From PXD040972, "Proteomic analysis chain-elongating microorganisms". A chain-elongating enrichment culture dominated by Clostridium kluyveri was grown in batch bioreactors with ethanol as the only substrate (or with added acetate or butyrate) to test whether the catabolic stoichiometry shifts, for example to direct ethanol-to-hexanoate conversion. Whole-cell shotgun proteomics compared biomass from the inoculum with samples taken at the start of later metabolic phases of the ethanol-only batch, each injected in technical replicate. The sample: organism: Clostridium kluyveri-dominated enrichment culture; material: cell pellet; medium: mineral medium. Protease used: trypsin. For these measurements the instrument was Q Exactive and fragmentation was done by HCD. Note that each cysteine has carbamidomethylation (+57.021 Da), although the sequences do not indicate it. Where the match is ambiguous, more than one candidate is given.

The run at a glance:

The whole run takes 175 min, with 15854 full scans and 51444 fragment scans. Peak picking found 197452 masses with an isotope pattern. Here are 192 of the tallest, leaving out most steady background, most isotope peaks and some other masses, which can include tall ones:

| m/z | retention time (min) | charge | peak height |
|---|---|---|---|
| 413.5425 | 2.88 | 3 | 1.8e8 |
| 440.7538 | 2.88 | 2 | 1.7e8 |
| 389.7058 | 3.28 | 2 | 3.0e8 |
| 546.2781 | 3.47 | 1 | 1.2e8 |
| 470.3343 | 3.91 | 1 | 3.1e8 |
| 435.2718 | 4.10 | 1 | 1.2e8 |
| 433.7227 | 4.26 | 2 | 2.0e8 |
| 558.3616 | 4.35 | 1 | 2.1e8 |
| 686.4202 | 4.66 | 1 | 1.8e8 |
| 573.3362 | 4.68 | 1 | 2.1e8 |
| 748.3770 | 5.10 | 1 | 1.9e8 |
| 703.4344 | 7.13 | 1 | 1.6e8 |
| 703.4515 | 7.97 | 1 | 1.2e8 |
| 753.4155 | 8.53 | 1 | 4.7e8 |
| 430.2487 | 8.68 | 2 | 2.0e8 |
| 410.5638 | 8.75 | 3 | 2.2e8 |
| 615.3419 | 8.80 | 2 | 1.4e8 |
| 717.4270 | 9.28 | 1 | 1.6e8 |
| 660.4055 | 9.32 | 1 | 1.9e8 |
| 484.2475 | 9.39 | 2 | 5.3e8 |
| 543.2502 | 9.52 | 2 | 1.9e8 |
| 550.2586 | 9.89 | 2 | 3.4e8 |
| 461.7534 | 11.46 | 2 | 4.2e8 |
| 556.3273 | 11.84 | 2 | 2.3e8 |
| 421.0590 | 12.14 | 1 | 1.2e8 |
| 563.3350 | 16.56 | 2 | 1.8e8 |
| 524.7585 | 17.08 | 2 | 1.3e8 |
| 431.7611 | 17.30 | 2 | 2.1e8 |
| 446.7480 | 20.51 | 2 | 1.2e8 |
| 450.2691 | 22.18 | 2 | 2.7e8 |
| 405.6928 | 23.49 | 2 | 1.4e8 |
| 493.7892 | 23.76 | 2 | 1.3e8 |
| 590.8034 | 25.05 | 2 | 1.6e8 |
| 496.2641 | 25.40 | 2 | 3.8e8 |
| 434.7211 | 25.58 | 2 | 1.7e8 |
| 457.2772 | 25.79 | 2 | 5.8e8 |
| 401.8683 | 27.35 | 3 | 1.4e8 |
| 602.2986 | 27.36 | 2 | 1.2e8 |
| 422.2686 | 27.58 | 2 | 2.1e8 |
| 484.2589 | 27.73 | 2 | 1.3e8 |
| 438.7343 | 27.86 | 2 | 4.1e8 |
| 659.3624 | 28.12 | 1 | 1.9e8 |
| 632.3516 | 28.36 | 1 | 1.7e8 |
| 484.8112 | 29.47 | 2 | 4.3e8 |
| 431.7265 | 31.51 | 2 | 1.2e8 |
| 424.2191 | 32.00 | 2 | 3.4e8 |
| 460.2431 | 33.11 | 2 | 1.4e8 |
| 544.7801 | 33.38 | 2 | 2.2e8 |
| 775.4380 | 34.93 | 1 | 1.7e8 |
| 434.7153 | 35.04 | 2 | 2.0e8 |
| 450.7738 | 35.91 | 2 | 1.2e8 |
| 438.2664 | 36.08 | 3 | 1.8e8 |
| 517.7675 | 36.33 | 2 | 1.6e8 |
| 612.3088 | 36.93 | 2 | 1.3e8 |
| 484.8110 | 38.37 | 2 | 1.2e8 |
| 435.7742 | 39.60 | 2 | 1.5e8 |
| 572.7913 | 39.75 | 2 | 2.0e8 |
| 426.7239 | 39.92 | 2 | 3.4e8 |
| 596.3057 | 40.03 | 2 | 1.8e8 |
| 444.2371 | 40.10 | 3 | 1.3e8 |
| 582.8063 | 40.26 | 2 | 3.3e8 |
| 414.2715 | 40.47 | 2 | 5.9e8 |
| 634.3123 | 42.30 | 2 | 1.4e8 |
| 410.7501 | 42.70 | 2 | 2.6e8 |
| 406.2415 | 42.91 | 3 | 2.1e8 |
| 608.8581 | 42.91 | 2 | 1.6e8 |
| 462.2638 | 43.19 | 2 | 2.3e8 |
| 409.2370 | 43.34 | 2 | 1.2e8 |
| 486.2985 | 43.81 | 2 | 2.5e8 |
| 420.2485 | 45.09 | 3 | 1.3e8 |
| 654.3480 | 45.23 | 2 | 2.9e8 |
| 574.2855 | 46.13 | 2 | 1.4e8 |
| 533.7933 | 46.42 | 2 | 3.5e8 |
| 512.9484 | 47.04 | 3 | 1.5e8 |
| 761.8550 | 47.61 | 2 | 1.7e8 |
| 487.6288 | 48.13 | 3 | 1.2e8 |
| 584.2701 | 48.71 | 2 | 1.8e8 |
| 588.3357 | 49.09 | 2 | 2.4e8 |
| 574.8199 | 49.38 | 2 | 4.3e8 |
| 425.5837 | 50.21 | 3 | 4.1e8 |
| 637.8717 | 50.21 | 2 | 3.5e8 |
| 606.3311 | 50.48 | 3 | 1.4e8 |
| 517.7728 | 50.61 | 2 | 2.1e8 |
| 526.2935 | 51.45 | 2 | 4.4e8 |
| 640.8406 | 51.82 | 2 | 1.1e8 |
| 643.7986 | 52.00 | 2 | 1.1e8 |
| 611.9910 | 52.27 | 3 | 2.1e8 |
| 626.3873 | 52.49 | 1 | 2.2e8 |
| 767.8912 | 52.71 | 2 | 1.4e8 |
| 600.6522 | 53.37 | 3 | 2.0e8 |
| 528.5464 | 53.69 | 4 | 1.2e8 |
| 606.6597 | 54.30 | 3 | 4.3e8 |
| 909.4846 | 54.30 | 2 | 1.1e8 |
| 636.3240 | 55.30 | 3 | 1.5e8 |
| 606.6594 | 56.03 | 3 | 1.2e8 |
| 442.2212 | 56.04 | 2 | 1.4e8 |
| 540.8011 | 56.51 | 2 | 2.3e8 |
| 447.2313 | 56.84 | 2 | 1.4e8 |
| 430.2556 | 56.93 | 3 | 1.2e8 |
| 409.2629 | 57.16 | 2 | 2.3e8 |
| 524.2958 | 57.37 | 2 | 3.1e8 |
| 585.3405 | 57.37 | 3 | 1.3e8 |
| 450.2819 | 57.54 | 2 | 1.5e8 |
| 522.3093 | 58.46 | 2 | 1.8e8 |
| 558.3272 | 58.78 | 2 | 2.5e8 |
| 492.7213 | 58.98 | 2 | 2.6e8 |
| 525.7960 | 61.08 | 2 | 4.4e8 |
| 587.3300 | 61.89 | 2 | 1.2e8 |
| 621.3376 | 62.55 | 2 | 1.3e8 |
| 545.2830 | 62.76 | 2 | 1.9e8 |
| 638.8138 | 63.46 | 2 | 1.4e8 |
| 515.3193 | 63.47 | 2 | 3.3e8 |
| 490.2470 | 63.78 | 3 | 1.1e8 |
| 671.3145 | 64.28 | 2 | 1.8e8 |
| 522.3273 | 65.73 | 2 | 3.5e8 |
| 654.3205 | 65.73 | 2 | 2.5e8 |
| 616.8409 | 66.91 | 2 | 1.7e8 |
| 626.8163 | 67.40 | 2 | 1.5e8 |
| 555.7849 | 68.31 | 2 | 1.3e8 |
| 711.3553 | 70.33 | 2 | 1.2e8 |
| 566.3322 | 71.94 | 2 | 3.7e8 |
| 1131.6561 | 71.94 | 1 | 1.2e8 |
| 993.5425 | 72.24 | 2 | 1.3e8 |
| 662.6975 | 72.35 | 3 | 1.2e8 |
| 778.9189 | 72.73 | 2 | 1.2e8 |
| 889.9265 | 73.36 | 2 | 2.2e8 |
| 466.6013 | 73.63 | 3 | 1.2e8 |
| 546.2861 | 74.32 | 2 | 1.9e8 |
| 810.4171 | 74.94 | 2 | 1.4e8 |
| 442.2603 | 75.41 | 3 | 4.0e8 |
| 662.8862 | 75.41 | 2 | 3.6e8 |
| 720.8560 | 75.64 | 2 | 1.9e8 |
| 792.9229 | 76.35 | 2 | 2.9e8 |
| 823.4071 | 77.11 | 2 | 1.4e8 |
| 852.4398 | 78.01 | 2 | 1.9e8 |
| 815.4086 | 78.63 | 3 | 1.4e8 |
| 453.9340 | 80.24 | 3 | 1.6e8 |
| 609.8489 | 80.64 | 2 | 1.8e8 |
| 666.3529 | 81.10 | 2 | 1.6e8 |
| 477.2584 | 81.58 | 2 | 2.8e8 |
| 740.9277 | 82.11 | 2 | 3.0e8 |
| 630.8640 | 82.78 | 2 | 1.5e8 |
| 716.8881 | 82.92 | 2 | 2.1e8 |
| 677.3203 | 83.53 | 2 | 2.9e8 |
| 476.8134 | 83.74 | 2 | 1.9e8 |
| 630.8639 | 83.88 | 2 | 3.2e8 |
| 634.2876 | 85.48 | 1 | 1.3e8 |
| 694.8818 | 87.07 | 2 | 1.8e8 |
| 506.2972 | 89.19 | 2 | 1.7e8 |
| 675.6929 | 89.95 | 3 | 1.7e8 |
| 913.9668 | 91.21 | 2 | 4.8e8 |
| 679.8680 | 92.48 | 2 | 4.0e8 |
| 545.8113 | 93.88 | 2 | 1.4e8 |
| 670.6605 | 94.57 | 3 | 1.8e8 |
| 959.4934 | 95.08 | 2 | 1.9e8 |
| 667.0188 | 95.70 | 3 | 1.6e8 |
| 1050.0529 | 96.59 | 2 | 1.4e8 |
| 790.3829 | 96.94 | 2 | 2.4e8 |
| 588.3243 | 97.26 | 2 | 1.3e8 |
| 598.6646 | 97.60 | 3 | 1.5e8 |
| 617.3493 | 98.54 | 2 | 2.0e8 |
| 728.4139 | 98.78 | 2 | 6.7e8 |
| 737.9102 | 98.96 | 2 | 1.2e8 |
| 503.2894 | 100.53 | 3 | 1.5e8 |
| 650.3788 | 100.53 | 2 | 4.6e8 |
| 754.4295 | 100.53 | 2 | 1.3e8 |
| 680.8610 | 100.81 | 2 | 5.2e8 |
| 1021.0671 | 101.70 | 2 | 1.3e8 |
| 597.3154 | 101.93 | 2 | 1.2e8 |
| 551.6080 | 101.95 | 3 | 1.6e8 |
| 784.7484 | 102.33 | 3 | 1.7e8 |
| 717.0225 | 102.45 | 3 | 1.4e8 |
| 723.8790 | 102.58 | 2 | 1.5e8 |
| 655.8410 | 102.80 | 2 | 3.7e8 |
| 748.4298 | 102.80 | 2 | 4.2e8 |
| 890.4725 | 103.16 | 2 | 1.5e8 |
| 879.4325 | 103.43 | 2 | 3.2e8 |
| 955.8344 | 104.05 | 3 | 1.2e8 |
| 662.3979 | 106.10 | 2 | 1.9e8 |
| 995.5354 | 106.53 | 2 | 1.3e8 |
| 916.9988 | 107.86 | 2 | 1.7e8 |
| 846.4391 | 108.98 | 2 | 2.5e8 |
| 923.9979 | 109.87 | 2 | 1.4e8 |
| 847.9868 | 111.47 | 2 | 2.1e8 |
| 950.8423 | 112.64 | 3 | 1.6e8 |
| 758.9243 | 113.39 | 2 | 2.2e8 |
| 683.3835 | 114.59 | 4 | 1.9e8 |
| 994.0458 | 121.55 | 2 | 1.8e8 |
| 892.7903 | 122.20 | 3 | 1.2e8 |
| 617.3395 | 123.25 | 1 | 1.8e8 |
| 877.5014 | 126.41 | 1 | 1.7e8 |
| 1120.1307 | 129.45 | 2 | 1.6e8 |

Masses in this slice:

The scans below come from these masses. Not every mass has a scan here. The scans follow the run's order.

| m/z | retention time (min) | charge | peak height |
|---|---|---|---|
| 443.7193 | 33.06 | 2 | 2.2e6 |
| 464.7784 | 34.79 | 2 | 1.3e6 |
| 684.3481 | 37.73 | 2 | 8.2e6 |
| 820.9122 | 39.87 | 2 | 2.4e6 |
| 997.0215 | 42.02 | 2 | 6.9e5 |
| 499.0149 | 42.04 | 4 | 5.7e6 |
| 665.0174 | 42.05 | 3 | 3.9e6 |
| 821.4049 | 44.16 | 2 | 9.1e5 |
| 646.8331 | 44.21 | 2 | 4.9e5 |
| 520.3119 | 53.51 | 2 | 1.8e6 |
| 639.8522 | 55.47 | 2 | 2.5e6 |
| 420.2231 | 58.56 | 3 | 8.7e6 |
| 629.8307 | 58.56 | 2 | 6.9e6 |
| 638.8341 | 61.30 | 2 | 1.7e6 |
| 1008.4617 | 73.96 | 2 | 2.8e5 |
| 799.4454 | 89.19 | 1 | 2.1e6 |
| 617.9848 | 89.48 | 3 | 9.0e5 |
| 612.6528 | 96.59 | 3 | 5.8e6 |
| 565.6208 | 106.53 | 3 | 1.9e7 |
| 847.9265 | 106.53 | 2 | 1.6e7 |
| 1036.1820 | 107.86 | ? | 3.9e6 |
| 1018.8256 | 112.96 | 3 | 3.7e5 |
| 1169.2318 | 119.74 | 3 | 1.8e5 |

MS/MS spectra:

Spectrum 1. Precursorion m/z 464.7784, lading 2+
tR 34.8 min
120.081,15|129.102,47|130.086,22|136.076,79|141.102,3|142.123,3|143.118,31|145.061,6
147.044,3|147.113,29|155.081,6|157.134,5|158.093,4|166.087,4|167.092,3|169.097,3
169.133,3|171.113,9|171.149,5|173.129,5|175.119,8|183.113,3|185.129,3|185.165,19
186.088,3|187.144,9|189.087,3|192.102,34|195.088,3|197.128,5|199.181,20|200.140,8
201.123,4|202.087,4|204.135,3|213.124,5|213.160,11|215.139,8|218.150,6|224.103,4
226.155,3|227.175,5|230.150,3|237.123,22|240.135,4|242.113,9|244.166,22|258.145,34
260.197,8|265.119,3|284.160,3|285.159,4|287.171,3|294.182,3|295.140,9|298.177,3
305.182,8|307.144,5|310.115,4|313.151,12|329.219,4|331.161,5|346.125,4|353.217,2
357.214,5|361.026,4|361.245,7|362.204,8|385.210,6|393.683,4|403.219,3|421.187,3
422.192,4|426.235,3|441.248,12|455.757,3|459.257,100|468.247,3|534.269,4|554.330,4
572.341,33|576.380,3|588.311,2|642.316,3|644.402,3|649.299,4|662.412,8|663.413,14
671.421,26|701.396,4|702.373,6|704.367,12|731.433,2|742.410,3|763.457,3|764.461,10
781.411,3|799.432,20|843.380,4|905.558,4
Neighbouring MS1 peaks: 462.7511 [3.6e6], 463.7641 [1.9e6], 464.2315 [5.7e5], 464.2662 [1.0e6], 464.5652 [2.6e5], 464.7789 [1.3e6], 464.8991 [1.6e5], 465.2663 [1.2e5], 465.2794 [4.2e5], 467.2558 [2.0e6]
Best match: SGIVLPGSAK, probability 0.99
Labelled peaks:
- 459.257: y5
- 129.102: y1-H2O
- 258.145: b3
- 572.341: y6
- 147.113: y1
- 130.086: y1-NH3
- 441.248: y5-H2O
- 313.151: internal PGSA
- 242.113: internal PGS
- 200.140: y2-H2O
- 362.204: y4
- 305.182: y3
- 218.150: y2
- 145.061: b2
- 357.214: b4
- 554.330: y6-H2O
- 240.135: b3-H2O
- 201.123: y2-NH3
- 329.219: a4
- 224.103: internal PGS-H2O
- 230.150: a3
- 287.171: y3-H2O
Apparently also in the isolation window: AVITYGHDLNCK, 3+, precursor 464.23. Ions: b2 171.113, y2 307.144, y3 421.187, y4 534.269, y5 649.299, y7 843.380

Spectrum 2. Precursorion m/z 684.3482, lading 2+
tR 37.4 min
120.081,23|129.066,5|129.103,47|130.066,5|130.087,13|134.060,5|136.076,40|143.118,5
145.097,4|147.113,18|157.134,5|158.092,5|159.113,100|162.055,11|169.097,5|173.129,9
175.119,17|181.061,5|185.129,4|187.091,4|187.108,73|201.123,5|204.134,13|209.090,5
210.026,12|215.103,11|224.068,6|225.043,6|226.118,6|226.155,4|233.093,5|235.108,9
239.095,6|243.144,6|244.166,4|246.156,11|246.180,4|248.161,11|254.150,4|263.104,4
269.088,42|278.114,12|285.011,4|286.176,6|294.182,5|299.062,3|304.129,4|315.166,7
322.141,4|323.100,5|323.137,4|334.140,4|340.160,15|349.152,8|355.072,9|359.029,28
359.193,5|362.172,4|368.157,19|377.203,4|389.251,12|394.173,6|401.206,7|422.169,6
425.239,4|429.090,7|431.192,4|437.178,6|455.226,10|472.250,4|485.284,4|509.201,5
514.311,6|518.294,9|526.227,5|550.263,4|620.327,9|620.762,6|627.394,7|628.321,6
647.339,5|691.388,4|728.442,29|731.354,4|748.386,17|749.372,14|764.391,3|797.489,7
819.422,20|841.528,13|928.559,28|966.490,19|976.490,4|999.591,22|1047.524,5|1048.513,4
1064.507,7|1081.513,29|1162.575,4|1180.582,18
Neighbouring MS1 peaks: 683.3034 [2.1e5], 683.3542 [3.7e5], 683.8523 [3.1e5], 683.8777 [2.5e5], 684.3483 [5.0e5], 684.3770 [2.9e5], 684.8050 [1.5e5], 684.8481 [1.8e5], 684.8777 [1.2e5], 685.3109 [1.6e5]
Best match: SVVDFATEENKK isolated at M+1, probability 0.99
Labelled peaks:
- 159.113: a2
- 187.108: b2
- 129.103: y1-H2O
- 1081.513: y9
- 120.081: imm. F
- 819.422: y7
- 966.490: y8
- 1180.582: y10
- 147.113: y1
- 748.386: y6
- 130.087: y1-NH3
- 389.251: y3
- 518.294: y4
- 401.206: b4
- 286.176: b3
- 169.097: b2-H2O
- 647.339: y5
- 334.140: internal DFA
- 1162.575: y10-H2O
- 731.354: y6-NH3
- 362.172: internal VDF

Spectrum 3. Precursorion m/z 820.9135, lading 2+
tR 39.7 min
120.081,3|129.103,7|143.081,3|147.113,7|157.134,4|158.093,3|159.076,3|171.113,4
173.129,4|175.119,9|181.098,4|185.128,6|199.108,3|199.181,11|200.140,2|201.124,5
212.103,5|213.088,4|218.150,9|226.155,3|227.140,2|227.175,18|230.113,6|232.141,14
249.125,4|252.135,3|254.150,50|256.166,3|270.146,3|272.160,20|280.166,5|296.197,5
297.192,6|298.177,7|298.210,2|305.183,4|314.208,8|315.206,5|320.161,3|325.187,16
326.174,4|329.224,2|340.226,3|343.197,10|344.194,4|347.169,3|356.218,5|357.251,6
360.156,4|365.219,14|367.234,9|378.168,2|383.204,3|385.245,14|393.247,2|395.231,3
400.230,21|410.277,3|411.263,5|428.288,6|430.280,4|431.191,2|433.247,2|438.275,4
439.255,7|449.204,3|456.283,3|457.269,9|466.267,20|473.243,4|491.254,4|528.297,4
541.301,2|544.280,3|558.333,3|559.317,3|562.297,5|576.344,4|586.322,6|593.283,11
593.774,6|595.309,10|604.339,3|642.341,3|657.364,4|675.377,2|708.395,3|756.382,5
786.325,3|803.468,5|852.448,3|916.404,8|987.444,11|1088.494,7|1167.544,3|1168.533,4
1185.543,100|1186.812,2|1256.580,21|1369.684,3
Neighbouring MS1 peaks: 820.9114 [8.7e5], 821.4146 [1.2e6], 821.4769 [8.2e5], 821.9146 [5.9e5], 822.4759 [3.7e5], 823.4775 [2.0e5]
Best match: ASLLAPTACNNQPQR, probability 0.99
Labelled peaks:
- 1185.543: y10
- 254.150: b3-H2O
- 1256.580: y11
- 400.230: y3
- 272.160: b3
- 227.175: internal LL
- 385.245: b4
- 593.283: y10++
- 987.444: y8
- 199.181: internal LL-CO
- 175.119: y1
- 367.234: b4-H2O
- 916.404: y7
- 314.208: internal SLL
- 1088.494: y9
- 357.251: a4
- 185.128: internal LA
- 428.288: a5
- 296.197: internal SLL-H2O
- 201.124: internal SL
- 756.382: y6
- 528.297: y4
- 171.113: internal PT-CO
- 173.129: internal SL-CO
- 438.275: b5-H2O
- 157.134: internal LA-CO
- 1168.533: y10-NH3
- 181.098: internal PT-H2O
- 1369.684: y12
- 252.135: internal APT-H2O
- 383.204: y3-NH3
- 159.076: b2
- 456.283: b5
- 199.108: internal PT
- 642.341: y5
- 1167.544: y10-H2O
- 158.093: y1-NH3
- 270.146: internal APT
- 298.210: internal LLA

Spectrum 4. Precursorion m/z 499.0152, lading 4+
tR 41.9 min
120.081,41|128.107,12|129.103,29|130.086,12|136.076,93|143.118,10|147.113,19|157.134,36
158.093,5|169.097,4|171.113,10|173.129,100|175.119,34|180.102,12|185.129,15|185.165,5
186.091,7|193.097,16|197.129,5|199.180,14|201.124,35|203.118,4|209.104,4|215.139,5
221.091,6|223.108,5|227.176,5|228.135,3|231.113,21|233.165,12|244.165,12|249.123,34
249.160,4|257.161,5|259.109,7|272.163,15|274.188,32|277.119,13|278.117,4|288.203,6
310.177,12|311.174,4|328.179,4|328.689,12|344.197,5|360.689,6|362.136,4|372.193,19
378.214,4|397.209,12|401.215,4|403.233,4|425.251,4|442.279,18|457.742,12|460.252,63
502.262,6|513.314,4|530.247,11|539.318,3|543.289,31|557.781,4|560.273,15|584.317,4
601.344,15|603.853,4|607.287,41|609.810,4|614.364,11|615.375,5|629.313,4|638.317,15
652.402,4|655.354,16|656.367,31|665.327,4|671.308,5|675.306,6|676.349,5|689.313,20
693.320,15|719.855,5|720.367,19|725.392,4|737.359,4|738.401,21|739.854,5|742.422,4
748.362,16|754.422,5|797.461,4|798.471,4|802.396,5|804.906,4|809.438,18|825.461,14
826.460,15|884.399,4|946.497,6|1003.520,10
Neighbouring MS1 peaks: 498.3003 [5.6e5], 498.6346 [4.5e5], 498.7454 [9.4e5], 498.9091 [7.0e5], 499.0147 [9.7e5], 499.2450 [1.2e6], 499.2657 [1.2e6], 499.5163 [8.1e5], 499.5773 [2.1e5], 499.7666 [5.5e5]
Best match: TVAIIGYGSQGHAHAQNLR, probability 0.99
Labelled peaks:
- 173.129: a2
- 136.076: imm. Y
- 201.124: b2
- 175.119: y1
- 738.401: y6
- 809.438: y7
- 748.362: y14++
- 638.317: y12++
- 601.344: y5
- 272.163: b3
- 244.165: a3
- 1003.520: y9
- 946.497: y8
- 502.262: y9++
- 288.203: y2
- 739.854: y14-NH3++
- 719.855: y13++
- 158.093: y1-NH3
- 804.906: y15++
- 584.317: y5-NH3
- 557.781: y10-NH3++
- 609.810: y11++
- 629.313: y12-H2O++
- 278.117: internal GYG
Apparently also in the isolation window: EFLM(ox)GEVR, 2+, precursor 498.74. Ions: y2 274.188, b2 277.119, y3 403.233, y4 460.252, y5 607.287, y6 720.367

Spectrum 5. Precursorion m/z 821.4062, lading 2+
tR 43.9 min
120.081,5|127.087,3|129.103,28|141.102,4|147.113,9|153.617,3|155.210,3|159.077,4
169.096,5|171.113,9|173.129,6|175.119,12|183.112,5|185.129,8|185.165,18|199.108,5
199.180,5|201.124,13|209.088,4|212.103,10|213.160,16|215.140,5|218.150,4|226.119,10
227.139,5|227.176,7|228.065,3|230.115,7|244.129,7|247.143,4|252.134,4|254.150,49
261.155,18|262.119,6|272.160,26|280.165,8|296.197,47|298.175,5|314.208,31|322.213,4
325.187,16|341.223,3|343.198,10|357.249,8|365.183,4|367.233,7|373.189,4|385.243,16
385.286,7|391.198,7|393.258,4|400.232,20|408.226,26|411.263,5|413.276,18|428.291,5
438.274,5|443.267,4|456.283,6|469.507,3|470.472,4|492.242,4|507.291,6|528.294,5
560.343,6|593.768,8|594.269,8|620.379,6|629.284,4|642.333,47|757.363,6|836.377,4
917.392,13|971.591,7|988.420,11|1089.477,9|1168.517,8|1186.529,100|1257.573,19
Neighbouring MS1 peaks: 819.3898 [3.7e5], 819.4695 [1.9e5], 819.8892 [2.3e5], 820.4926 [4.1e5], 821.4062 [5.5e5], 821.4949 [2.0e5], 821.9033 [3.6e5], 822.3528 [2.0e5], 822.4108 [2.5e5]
Against scan 3, this peptide measures about 0.99 Da heavier. Recurring here: scan 3's b2, b3, b4, b5, y1, y3, y4 and y5. Moved by the same mass: that scan's y6 to 757.363, y7 to 917.392, y8 to 988.420, y9 to 1089.477, y10 to 1186.529.
Best match: ASLLAPTACN(deam)NQPQR, probability 0.95
Labelled peaks:
- 1186.529: y10
- 254.150: b3-H2O
- 642.333: y5
- 296.197: internal SLL-H2O
- 314.208: internal SLL
- 272.160: b3
- 400.232: y3
- 1257.573: y11
- 385.243: b4
- 201.124: internal SL
- 917.392: y7
- 175.119: y1
- 988.420: y8
- 226.119: internal QP
- 1089.477: y9
- 171.113: internal PT-CO
- 594.269: y10++ isotope
- 357.249: a4
- 593.768: y10++
- 1168.517: y10-H2O
- 185.129: internal LA
- 367.233: b4-H2O
- 227.176: internal LL
- 173.129: internal SL-CO
- 456.283: b5
- 757.363: y6
- 528.294: y4
- 199.108: internal PT
- 199.180: internal LL-CO
- 183.112: internal SL-H2O
- 438.274: b5-H2O
- 169.096: internal AP
- 159.077: b2
- 629.284: y11++
- 141.102: internal AP-CO

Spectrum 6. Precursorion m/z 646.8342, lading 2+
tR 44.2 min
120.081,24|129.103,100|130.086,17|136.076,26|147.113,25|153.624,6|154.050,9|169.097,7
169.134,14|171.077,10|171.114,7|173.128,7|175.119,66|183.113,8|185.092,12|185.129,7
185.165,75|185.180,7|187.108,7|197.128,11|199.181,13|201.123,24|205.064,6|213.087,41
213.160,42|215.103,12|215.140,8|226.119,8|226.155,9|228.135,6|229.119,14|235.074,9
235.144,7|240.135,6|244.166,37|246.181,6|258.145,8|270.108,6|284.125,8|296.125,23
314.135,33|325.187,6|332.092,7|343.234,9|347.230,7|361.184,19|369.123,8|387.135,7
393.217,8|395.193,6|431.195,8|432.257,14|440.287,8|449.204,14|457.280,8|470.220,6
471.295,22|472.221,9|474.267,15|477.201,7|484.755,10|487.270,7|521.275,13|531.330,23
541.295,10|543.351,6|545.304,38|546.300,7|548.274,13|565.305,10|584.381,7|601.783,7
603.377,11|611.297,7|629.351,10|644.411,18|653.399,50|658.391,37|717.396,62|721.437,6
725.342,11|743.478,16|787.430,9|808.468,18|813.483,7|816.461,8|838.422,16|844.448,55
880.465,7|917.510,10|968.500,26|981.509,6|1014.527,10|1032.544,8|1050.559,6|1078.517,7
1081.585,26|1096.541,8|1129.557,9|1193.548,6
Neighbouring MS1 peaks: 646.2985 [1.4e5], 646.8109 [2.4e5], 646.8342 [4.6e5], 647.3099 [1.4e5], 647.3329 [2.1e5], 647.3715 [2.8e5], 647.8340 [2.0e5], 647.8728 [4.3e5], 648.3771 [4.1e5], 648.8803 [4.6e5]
Best match: VPDTYPVGAM(ox)VK, probability 0.90
Labelled peaks:
- 129.103: y1-H2O
- 717.396: y7
- 653.399: y7-CH4SO
- 136.076: imm. Y
- 147.113: y1
- 130.086: y1-NH3
- 169.134: a2
- 521.275: y5
- 197.128: b2
- 917.510: y9-CH4SO
- 457.280: y5-CH4SO
- 393.217: y3
- 1096.541: y10
- 816.461: y8-CH4SO
- 880.465: y8
- 1078.517: y10-H2O
- 246.181: y2
- 395.193: b4-H2O
- 981.509: y9

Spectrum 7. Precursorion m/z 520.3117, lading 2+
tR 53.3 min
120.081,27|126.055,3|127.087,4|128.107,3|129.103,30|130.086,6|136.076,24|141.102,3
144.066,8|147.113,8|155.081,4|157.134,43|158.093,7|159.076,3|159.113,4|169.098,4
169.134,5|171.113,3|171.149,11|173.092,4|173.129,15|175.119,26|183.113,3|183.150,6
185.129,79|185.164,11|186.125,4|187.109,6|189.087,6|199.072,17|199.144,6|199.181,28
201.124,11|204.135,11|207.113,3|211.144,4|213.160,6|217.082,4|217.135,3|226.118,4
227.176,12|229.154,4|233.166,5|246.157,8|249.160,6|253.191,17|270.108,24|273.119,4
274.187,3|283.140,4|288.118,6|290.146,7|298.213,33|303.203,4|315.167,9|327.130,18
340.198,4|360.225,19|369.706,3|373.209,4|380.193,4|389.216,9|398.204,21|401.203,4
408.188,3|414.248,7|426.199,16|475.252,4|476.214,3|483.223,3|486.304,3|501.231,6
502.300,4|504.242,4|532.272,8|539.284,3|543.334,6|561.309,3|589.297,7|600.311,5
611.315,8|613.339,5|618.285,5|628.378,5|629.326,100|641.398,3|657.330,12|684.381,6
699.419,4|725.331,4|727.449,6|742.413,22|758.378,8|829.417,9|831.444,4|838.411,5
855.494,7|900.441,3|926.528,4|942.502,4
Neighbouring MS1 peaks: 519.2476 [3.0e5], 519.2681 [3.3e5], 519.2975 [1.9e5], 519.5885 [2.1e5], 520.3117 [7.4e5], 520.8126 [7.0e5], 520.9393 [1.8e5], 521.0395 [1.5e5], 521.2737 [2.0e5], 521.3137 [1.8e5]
Best match: IAIIPGDGVGK, probability 0.99
Labelled peaks:
- 629.326: y7
- 185.129: b2
- 157.134: a2
- 298.213: b3
- 129.103: y1-H2O
- 270.108: internal PGD
- 742.413: y8
- 360.225: y4
- 327.130: internal PGDG
- 426.199: internal PGDGV
- 204.135: y2
- 315.167: y7++
- 532.272: y6
- 611.315: y7-H2O
- 147.113: y1
- 855.494: y9
- 187.109: y2-NH3
- 130.086: y1-NH3
- 475.252: y5
- 926.528: y10
- 186.125: y2-H2O
- 303.203: y3
- 483.223: internal PGDGVG

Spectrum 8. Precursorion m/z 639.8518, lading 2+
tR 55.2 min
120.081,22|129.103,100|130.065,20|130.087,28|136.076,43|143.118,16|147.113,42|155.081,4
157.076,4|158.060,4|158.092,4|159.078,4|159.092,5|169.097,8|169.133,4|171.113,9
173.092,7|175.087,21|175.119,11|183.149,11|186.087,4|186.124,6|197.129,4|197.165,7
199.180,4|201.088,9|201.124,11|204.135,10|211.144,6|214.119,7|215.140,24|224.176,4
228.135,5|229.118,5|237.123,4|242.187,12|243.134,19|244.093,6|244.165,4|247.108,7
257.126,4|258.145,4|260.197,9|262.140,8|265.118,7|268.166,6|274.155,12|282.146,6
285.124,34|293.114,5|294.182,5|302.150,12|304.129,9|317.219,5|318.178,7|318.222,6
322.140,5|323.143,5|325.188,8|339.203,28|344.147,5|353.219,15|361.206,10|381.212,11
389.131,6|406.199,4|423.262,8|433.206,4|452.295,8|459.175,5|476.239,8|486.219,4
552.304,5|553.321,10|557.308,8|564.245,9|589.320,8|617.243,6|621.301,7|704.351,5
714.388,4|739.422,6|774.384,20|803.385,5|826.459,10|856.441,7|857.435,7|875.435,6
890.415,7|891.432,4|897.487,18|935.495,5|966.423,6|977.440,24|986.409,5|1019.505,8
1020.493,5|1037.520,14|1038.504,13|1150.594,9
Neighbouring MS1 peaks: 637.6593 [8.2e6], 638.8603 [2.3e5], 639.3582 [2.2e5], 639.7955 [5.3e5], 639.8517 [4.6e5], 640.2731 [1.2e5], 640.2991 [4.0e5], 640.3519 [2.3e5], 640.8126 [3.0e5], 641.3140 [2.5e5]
Best match: KLENELEYLK, probability 0.99
Labelled peaks:
- 129.103: y1-H2O
- 136.076: imm. Y
- 147.113: y1
- 130.087: y1-NH3
- 353.219: b3-H2O
- 1037.520: y8
- 242.187: b2
- 1150.594: y9
- 260.197: y2
- 1019.505: b8
- 423.262: y3
- 856.441: b7
- 1020.493: y8-NH3
- 552.304: y4
- 406.199: internal LEY
- 224.176: b2-H2O
- 486.219: internal LENE

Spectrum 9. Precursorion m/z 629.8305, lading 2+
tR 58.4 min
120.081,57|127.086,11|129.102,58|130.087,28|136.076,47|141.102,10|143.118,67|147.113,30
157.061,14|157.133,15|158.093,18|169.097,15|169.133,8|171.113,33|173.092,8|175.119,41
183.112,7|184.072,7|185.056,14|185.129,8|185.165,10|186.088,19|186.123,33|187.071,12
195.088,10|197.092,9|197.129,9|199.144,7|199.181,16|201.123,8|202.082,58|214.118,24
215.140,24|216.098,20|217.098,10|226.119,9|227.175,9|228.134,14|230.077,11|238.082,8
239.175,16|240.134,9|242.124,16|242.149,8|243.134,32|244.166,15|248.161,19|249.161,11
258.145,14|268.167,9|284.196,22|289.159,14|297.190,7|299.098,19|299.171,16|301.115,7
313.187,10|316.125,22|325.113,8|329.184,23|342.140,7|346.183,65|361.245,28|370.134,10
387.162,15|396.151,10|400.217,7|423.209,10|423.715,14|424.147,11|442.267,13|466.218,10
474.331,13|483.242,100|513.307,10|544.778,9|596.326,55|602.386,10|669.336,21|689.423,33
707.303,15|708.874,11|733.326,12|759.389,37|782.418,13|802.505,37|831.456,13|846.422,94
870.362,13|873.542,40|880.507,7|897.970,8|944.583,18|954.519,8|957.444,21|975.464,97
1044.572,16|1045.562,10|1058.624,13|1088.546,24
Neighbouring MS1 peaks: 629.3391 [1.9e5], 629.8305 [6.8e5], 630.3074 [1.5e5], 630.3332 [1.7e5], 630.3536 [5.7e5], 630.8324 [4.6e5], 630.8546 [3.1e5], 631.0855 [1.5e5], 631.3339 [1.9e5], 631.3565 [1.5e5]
Best match: GLIESYIHGGGR, probability 0.99
Labelled peaks:
- 483.242: y5
- 975.464: y9
- 846.422: y8
- 143.118: a2
- 346.183: y4
- 596.326: y6
- 136.076: imm. Y
- 175.119: y1
- 759.389: y7
- 171.113: b2
- 1088.546: y10
- 284.196: b3
- 158.093: y1-NH3
- 289.159: y3
- 423.715: y8++
- 466.218: y5-NH3
- 544.778: y10++

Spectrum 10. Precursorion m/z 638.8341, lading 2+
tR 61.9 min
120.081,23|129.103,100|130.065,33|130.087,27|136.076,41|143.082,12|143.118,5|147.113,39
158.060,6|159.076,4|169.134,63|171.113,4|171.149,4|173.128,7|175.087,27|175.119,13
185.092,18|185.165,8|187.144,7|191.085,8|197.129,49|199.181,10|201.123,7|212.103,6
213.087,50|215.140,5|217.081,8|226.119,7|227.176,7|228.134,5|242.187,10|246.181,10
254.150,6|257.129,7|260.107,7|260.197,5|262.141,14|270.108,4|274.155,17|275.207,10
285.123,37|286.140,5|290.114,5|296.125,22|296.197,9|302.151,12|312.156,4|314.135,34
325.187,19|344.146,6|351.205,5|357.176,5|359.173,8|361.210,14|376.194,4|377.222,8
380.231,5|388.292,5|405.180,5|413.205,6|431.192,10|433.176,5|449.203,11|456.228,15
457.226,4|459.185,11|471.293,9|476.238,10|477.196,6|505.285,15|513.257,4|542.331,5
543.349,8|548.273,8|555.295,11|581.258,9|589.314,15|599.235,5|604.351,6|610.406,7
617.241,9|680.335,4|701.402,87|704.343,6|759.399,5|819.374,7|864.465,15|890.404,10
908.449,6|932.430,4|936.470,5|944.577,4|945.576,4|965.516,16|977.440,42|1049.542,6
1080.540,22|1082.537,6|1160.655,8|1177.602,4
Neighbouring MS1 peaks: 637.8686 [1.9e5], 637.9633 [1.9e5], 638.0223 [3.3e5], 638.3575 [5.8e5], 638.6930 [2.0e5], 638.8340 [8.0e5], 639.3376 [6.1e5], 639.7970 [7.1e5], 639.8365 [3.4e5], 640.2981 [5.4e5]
Relative to scan 6, the neutral mass is about 16.00 Da lighter. Recurring here: that scan's b2, y1 and y2. Moved by the same mass: scan 6's y3 to 377.222, y5 to 505.285, y7 to 701.402, y8 to 864.465, y9 to 965.516.
Best match: VPDTYPVGAMVK, probability 0.99
Labelled peaks:
- 129.103: y1-H2O
- 701.402: y7
- 169.134: a2
- 197.129: b2
- 136.076: imm. Y
- 147.113: y1
- 314.135: internal PDT
- 130.087: y1-NH3
- 1080.540: y10
- 296.125: internal PDT-H2O
- 325.187: internal PVGA
- 965.516: y9
- 505.285: y5
- 456.228: internal PVGAM
- 864.465: y8
- 302.151: internal AMV
- 555.295: internal PVGAMV
- 246.181: y2
- 359.173: internal VGAM
- 377.222: y3
- 260.107: internal GAM
- 477.196: internal PDTY
- 413.205: b4
- 604.351: y6
- 254.150: internal PVG
- 228.134: internal VGA
- 351.205: y7++
- 1177.602: y11
- 312.156: b3

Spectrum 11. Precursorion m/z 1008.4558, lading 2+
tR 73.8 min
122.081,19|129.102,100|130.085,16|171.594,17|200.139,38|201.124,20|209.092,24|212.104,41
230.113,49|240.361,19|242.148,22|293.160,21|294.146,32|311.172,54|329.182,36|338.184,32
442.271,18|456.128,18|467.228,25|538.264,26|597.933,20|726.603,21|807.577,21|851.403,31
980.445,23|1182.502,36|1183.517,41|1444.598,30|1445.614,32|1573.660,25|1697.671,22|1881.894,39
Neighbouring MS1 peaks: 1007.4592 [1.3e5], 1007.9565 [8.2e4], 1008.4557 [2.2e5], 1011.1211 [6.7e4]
Best match: QTVIQFDSDEDQAAEYR isolated at M+1, probability 0.90
Labelled peaks:
- 311.172: b3-H2O
- 230.113: b2
- 212.104: b2-H2O
- 329.182: b3
- 338.184: y2
- 538.264: y4
- 1573.660: y13
- 467.228: y3
- 442.271: b4

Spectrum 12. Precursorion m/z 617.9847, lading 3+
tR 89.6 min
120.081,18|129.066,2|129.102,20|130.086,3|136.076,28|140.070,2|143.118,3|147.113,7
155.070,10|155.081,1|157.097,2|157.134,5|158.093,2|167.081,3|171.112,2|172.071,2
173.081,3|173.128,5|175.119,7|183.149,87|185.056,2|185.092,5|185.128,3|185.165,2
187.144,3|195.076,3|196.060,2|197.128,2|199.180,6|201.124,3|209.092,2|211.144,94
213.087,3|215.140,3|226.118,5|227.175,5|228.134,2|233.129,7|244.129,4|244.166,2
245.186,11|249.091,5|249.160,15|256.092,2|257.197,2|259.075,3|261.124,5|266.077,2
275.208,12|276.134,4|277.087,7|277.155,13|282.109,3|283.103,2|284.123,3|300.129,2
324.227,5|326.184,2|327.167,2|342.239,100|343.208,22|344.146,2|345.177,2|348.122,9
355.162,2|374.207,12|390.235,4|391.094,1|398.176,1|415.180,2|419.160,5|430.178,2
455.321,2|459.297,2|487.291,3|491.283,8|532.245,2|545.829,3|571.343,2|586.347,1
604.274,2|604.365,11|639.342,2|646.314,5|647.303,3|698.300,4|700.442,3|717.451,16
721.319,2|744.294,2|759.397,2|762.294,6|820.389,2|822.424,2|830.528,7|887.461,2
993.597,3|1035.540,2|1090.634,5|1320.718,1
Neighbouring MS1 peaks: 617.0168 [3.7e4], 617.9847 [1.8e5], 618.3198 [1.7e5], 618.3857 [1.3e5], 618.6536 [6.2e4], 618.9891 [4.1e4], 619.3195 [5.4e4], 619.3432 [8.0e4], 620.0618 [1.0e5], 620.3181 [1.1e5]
Best match: M(ox)EAALDDPYILITDKK, probability 0.75; or none of these, probability 0.25
Labelled peaks:
- 136.076: imm. Y
- 129.102: y1-H2O
- 717.451: y6
- 275.208: y2
- 604.365: y5
- 348.122: b3
- 491.283: y4
- 830.528: y7
- 147.113: y1
- 277.087: b2
- 762.294: b7
- 249.091: a2
- 419.160: b4
- 390.235: y3
- 698.300: b7-CH4SO
- 130.086: y1-NH3
- 284.123: b3-CH4SO
- 993.597: y8
- 259.075: b2-H2O
- 213.087: b2-CH4SO
- 545.829: y9++
- 744.294: b7-H2O
- 257.197: y2-H2O
- 355.162: b4-CH4SO
- 532.245: b5
- 1320.718: y11

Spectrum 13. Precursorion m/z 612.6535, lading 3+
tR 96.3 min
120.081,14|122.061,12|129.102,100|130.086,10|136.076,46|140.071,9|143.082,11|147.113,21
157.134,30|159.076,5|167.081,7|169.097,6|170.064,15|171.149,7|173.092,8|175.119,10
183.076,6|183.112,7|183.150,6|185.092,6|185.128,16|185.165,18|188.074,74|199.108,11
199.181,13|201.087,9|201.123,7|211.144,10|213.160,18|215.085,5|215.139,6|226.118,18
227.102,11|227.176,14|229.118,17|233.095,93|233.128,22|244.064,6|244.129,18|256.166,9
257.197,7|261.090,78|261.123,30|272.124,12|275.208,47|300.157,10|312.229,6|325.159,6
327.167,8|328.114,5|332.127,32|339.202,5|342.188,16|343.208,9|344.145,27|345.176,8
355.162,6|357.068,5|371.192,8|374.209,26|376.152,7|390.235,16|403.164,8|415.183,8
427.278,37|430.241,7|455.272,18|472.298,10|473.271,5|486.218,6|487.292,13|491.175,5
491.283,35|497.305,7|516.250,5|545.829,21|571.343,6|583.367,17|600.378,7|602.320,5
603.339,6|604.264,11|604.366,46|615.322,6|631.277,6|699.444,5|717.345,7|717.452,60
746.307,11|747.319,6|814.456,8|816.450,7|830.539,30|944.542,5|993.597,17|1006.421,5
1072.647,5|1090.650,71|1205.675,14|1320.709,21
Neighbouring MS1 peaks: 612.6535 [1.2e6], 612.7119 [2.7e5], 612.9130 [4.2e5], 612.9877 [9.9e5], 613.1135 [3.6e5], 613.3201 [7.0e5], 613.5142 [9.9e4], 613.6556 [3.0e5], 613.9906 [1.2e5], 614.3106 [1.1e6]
Best match: MEAALDDPYILITDKK, probability 0.75; or none of these, probability 0.25
Labelled peaks:
- 129.102: y1-H2O
- 233.095: a2
- 261.090: b2
- 1090.650: y9
- 717.452: y6
- 275.208: y2
- 136.076: imm. Y
- 604.366: y5
- 491.283: y4
- 332.127: b3
- 830.539: y7
- 261.123: internal PY
- 157.134: internal AL-CO
- 344.145: internal LDD
- 374.209: internal PYI
- 233.128: internal PY-CO
- 147.113: y1
- 1320.709: y11
- 545.829: y9++
- 244.129: internal DK
- 229.118: internal LD
- 993.597: y8
- 390.235: y3
- 185.128: internal AL
- 227.176: internal IL
- 1205.675: y10
- 199.181: internal IL-CO
- 487.292: internal PYIL
- 272.124: internal EAA
- 143.082: internal AA
- 746.307: b7
- 300.157: internal ALD
- 130.086: y1-NH3
- 256.166: internal AAL
- 201.087: internal EA
- 173.092: internal EA-CO
- 371.192: internal AALD
- 403.164: b4
- 415.183: internal ALDD
- 327.167: internal TDK-H2O
- 345.176: internal TDK
- 257.197: y2-H2O
- 201.123: internal LD-CO
- 600.378: internal PYILI
- 376.152: internal DPY
- 497.305: y8++
- 183.076: internal EA-H2O
- 603.339: y10++
- 631.277: b6
- 215.139: internal IT
- 699.444: y6-H2O
- 328.114: internal DDP
- 1072.647: y9-H2O
- 491.175: internal DDPY
- 516.250: b5
- 1006.421: b9
- 473.271: y4-H2O

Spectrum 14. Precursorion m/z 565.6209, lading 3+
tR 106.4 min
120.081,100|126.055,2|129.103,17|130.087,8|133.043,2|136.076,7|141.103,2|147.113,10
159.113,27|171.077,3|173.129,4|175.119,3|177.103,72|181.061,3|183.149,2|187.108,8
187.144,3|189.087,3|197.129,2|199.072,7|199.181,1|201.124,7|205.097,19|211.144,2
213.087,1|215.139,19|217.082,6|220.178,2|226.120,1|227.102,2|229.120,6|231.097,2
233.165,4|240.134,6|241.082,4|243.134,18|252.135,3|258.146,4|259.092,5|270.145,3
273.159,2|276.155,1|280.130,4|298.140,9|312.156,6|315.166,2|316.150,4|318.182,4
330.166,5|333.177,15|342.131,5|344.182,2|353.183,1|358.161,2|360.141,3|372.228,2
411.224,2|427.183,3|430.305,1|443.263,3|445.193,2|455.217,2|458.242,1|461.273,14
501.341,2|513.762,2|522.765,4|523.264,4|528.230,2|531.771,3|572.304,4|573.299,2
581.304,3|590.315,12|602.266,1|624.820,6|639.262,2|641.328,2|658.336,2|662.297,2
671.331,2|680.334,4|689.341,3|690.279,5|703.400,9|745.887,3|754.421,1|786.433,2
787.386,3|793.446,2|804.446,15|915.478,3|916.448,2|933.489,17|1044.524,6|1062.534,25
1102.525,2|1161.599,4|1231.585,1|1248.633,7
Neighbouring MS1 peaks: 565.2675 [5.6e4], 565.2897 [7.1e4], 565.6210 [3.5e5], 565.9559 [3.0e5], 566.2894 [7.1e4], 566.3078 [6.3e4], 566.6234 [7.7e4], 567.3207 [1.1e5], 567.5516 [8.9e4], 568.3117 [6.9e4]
Best match: GFIESVEETLEKGEK, probability 0.99
Labelled peaks:
- 120.081: imm. F
- 177.103: a2
- 159.113: internal SV-CO
- 1062.534: y9
- 215.139: internal TL
- 205.097: b2
- 243.134: internal IE
- 933.489: y8
- 129.103: y1-H2O
- 804.446: y7
- 333.177: y3
- 461.273: y4
- 590.315: y5
- 147.113: y1
- 703.400: y6
- 187.108: internal SV
- 130.087: y1-NH3
- 199.072: internal ES-H2O
- 1248.633: y11
- 201.124: internal VE-CO
- 312.156: internal IES-H2O
- 229.120: internal VE
- 1044.524: y9-H2O
- 624.820: y11++
- 217.082: internal ES
- 330.166: internal IES
- 259.092: internal EE
- 342.131: internal EET-H2O
- 258.146: y2-H2O
- 316.150: y3-NH3
- 1161.599: y10
- 680.334: y12-H2O++
- 572.304: y5-H2O
- 523.264: y9-H2O++ isotope
- 522.765: y9-H2O++
- 241.082: internal EE-H2O
- 318.182: b3
- 531.771: y9++
- 689.341: y12++
- 915.478: y8-H2O
- 443.263: y4-H2O
- 189.087: internal ES-CO
- 187.144: internal TL-CO
- 360.141: internal EET
- 581.304: y10++
- 745.887: y13++
- 231.097: internal ET
- 197.129: internal TL-H2O
- 358.161: internal VEE
- 786.433: y7-H2O
- 344.182: internal ETL
- 445.193: internal ESVE
- 315.166: y3-H2O
- 458.242: y8-H2O++
- 276.155: y2
- 213.087: internal ET-H2O

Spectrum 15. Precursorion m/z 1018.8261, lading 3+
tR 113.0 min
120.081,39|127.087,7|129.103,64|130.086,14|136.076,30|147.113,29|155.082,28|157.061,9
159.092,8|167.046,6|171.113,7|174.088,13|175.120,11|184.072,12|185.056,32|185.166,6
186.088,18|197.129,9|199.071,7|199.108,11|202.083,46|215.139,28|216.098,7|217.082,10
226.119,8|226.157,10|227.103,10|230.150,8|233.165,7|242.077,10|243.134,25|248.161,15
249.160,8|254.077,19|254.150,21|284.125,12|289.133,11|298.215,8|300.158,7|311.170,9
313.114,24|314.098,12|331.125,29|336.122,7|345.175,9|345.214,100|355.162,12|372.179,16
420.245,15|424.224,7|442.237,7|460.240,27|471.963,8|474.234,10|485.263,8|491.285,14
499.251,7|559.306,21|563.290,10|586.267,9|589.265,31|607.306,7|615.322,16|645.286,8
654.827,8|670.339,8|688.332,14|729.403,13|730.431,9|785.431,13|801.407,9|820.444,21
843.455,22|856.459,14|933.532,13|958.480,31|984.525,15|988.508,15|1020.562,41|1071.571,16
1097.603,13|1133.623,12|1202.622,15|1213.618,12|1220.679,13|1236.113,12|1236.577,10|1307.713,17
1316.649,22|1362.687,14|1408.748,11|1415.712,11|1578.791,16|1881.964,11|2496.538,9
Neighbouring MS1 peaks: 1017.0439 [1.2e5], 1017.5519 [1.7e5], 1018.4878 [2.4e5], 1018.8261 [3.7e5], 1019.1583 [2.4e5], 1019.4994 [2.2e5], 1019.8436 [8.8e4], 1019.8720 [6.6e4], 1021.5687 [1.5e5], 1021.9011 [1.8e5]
Best match: NSEPGVGYDVLTDKYVNMIDNGIVDPTK isolated at M+1, probability 0.95
Labelled peaks:
- 345.214: y3
- 129.103: y1-H2O
- 202.083: b2
- 185.056: b2-NH3
- 958.480: y9
- 589.265: internal PGVGYD
- 136.076: imm. Y
- 147.113: y1
- 331.125: b3
- 460.240: y4
- 313.114: b3-H2O
- 1316.649: y12
- 843.455: y8
- 254.150: internal PGV
- 559.306: y5
- 1071.571: y10
- 1578.791: y14
- 1202.622: y11
- 248.161: y2
- 130.086: y1-NH3
- 174.088: a2
- 729.403: y7
- 314.098: b3-NH3
- 284.125: internal EPG
- 184.072: b2-H2O
- 1415.712: y13
- 474.234: internal PGVGY
- 311.170: internal PGVG
- 345.175: internal TDK
- 230.150: y2-H2O
- 442.237: y4-H2O
- 336.122: internal GYD

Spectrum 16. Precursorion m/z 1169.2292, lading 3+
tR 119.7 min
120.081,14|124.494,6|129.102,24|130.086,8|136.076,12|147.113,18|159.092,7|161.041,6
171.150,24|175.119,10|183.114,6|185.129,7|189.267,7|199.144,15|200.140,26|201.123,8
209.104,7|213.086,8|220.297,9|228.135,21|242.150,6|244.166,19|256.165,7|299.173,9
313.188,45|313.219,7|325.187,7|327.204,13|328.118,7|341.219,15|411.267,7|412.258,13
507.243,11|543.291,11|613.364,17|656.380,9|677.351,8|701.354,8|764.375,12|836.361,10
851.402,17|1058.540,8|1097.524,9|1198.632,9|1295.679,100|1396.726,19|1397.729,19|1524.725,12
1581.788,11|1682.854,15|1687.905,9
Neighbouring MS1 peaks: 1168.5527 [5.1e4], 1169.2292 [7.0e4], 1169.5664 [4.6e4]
Best match: VVNIGSFTEVTSENSSSIKDAMEQVSSAVSDSAK isolated at M+2, probability 0.55; or none of these, probability 0.45
Labelled peaks:
- 313.188: b3
- 200.140: y2-H2O
- 129.102: y1-H2O
- 171.150: a2
- 147.113: y1
- 851.402: y9
- 199.144: b2
- 120.081: imm. F
- 327.204: internal VNI
- 764.375: y8
- 507.243: y5
- 130.086: y1-NH3
- 677.351: y7
- 201.123: y2-NH3

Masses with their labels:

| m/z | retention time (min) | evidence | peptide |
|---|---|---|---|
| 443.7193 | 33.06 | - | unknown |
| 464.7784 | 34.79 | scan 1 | SGIVLPGSAK |
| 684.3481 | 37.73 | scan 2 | SVVDFATEENKK isolated at M+1 |
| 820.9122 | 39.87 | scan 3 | ASLLAPTACNNQPQR |
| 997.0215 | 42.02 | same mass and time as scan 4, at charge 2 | TVAIIGYGSQGHAHAQNLR |
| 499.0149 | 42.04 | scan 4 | TVAIIGYGSQGHAHAQNLR |
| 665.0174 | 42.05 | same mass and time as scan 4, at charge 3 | TVAIIGYGSQGHAHAQNLR |
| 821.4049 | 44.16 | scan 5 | ASLLAPTACN(deam)NQPQR |
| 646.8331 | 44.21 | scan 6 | VPDTYPVGAM(ox)VK |
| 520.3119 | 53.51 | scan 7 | IAIIPGDGVGK |
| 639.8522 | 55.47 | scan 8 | KLENELEYLK |
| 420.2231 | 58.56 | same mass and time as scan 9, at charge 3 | GLIESYIHGGGR |
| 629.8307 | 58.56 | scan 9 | GLIESYIHGGGR |
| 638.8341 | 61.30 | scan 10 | VPDTYPVGAMVK |
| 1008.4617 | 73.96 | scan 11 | QTVIQFDSDEDQAAEYR isolated at M+1 |
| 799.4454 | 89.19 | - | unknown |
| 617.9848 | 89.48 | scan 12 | M(ox)EAALDDPYILITDKK (uncertain) |
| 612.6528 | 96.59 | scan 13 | MEAALDDPYILITDKK (uncertain) |
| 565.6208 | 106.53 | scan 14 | GFIESVEETLEKGEK |
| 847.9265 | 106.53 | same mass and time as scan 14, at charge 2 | GFIESVEETLEKGEK |
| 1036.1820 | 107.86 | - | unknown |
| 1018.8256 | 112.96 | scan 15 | NSEPGVGYDVLTDKYVNMIDNGIVDPTK isolated at M+1 |
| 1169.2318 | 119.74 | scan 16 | VVNIGSFTEVTSENSSSIKDAMEQVSSAVSDSAK isolated at M+2 (uncertain) |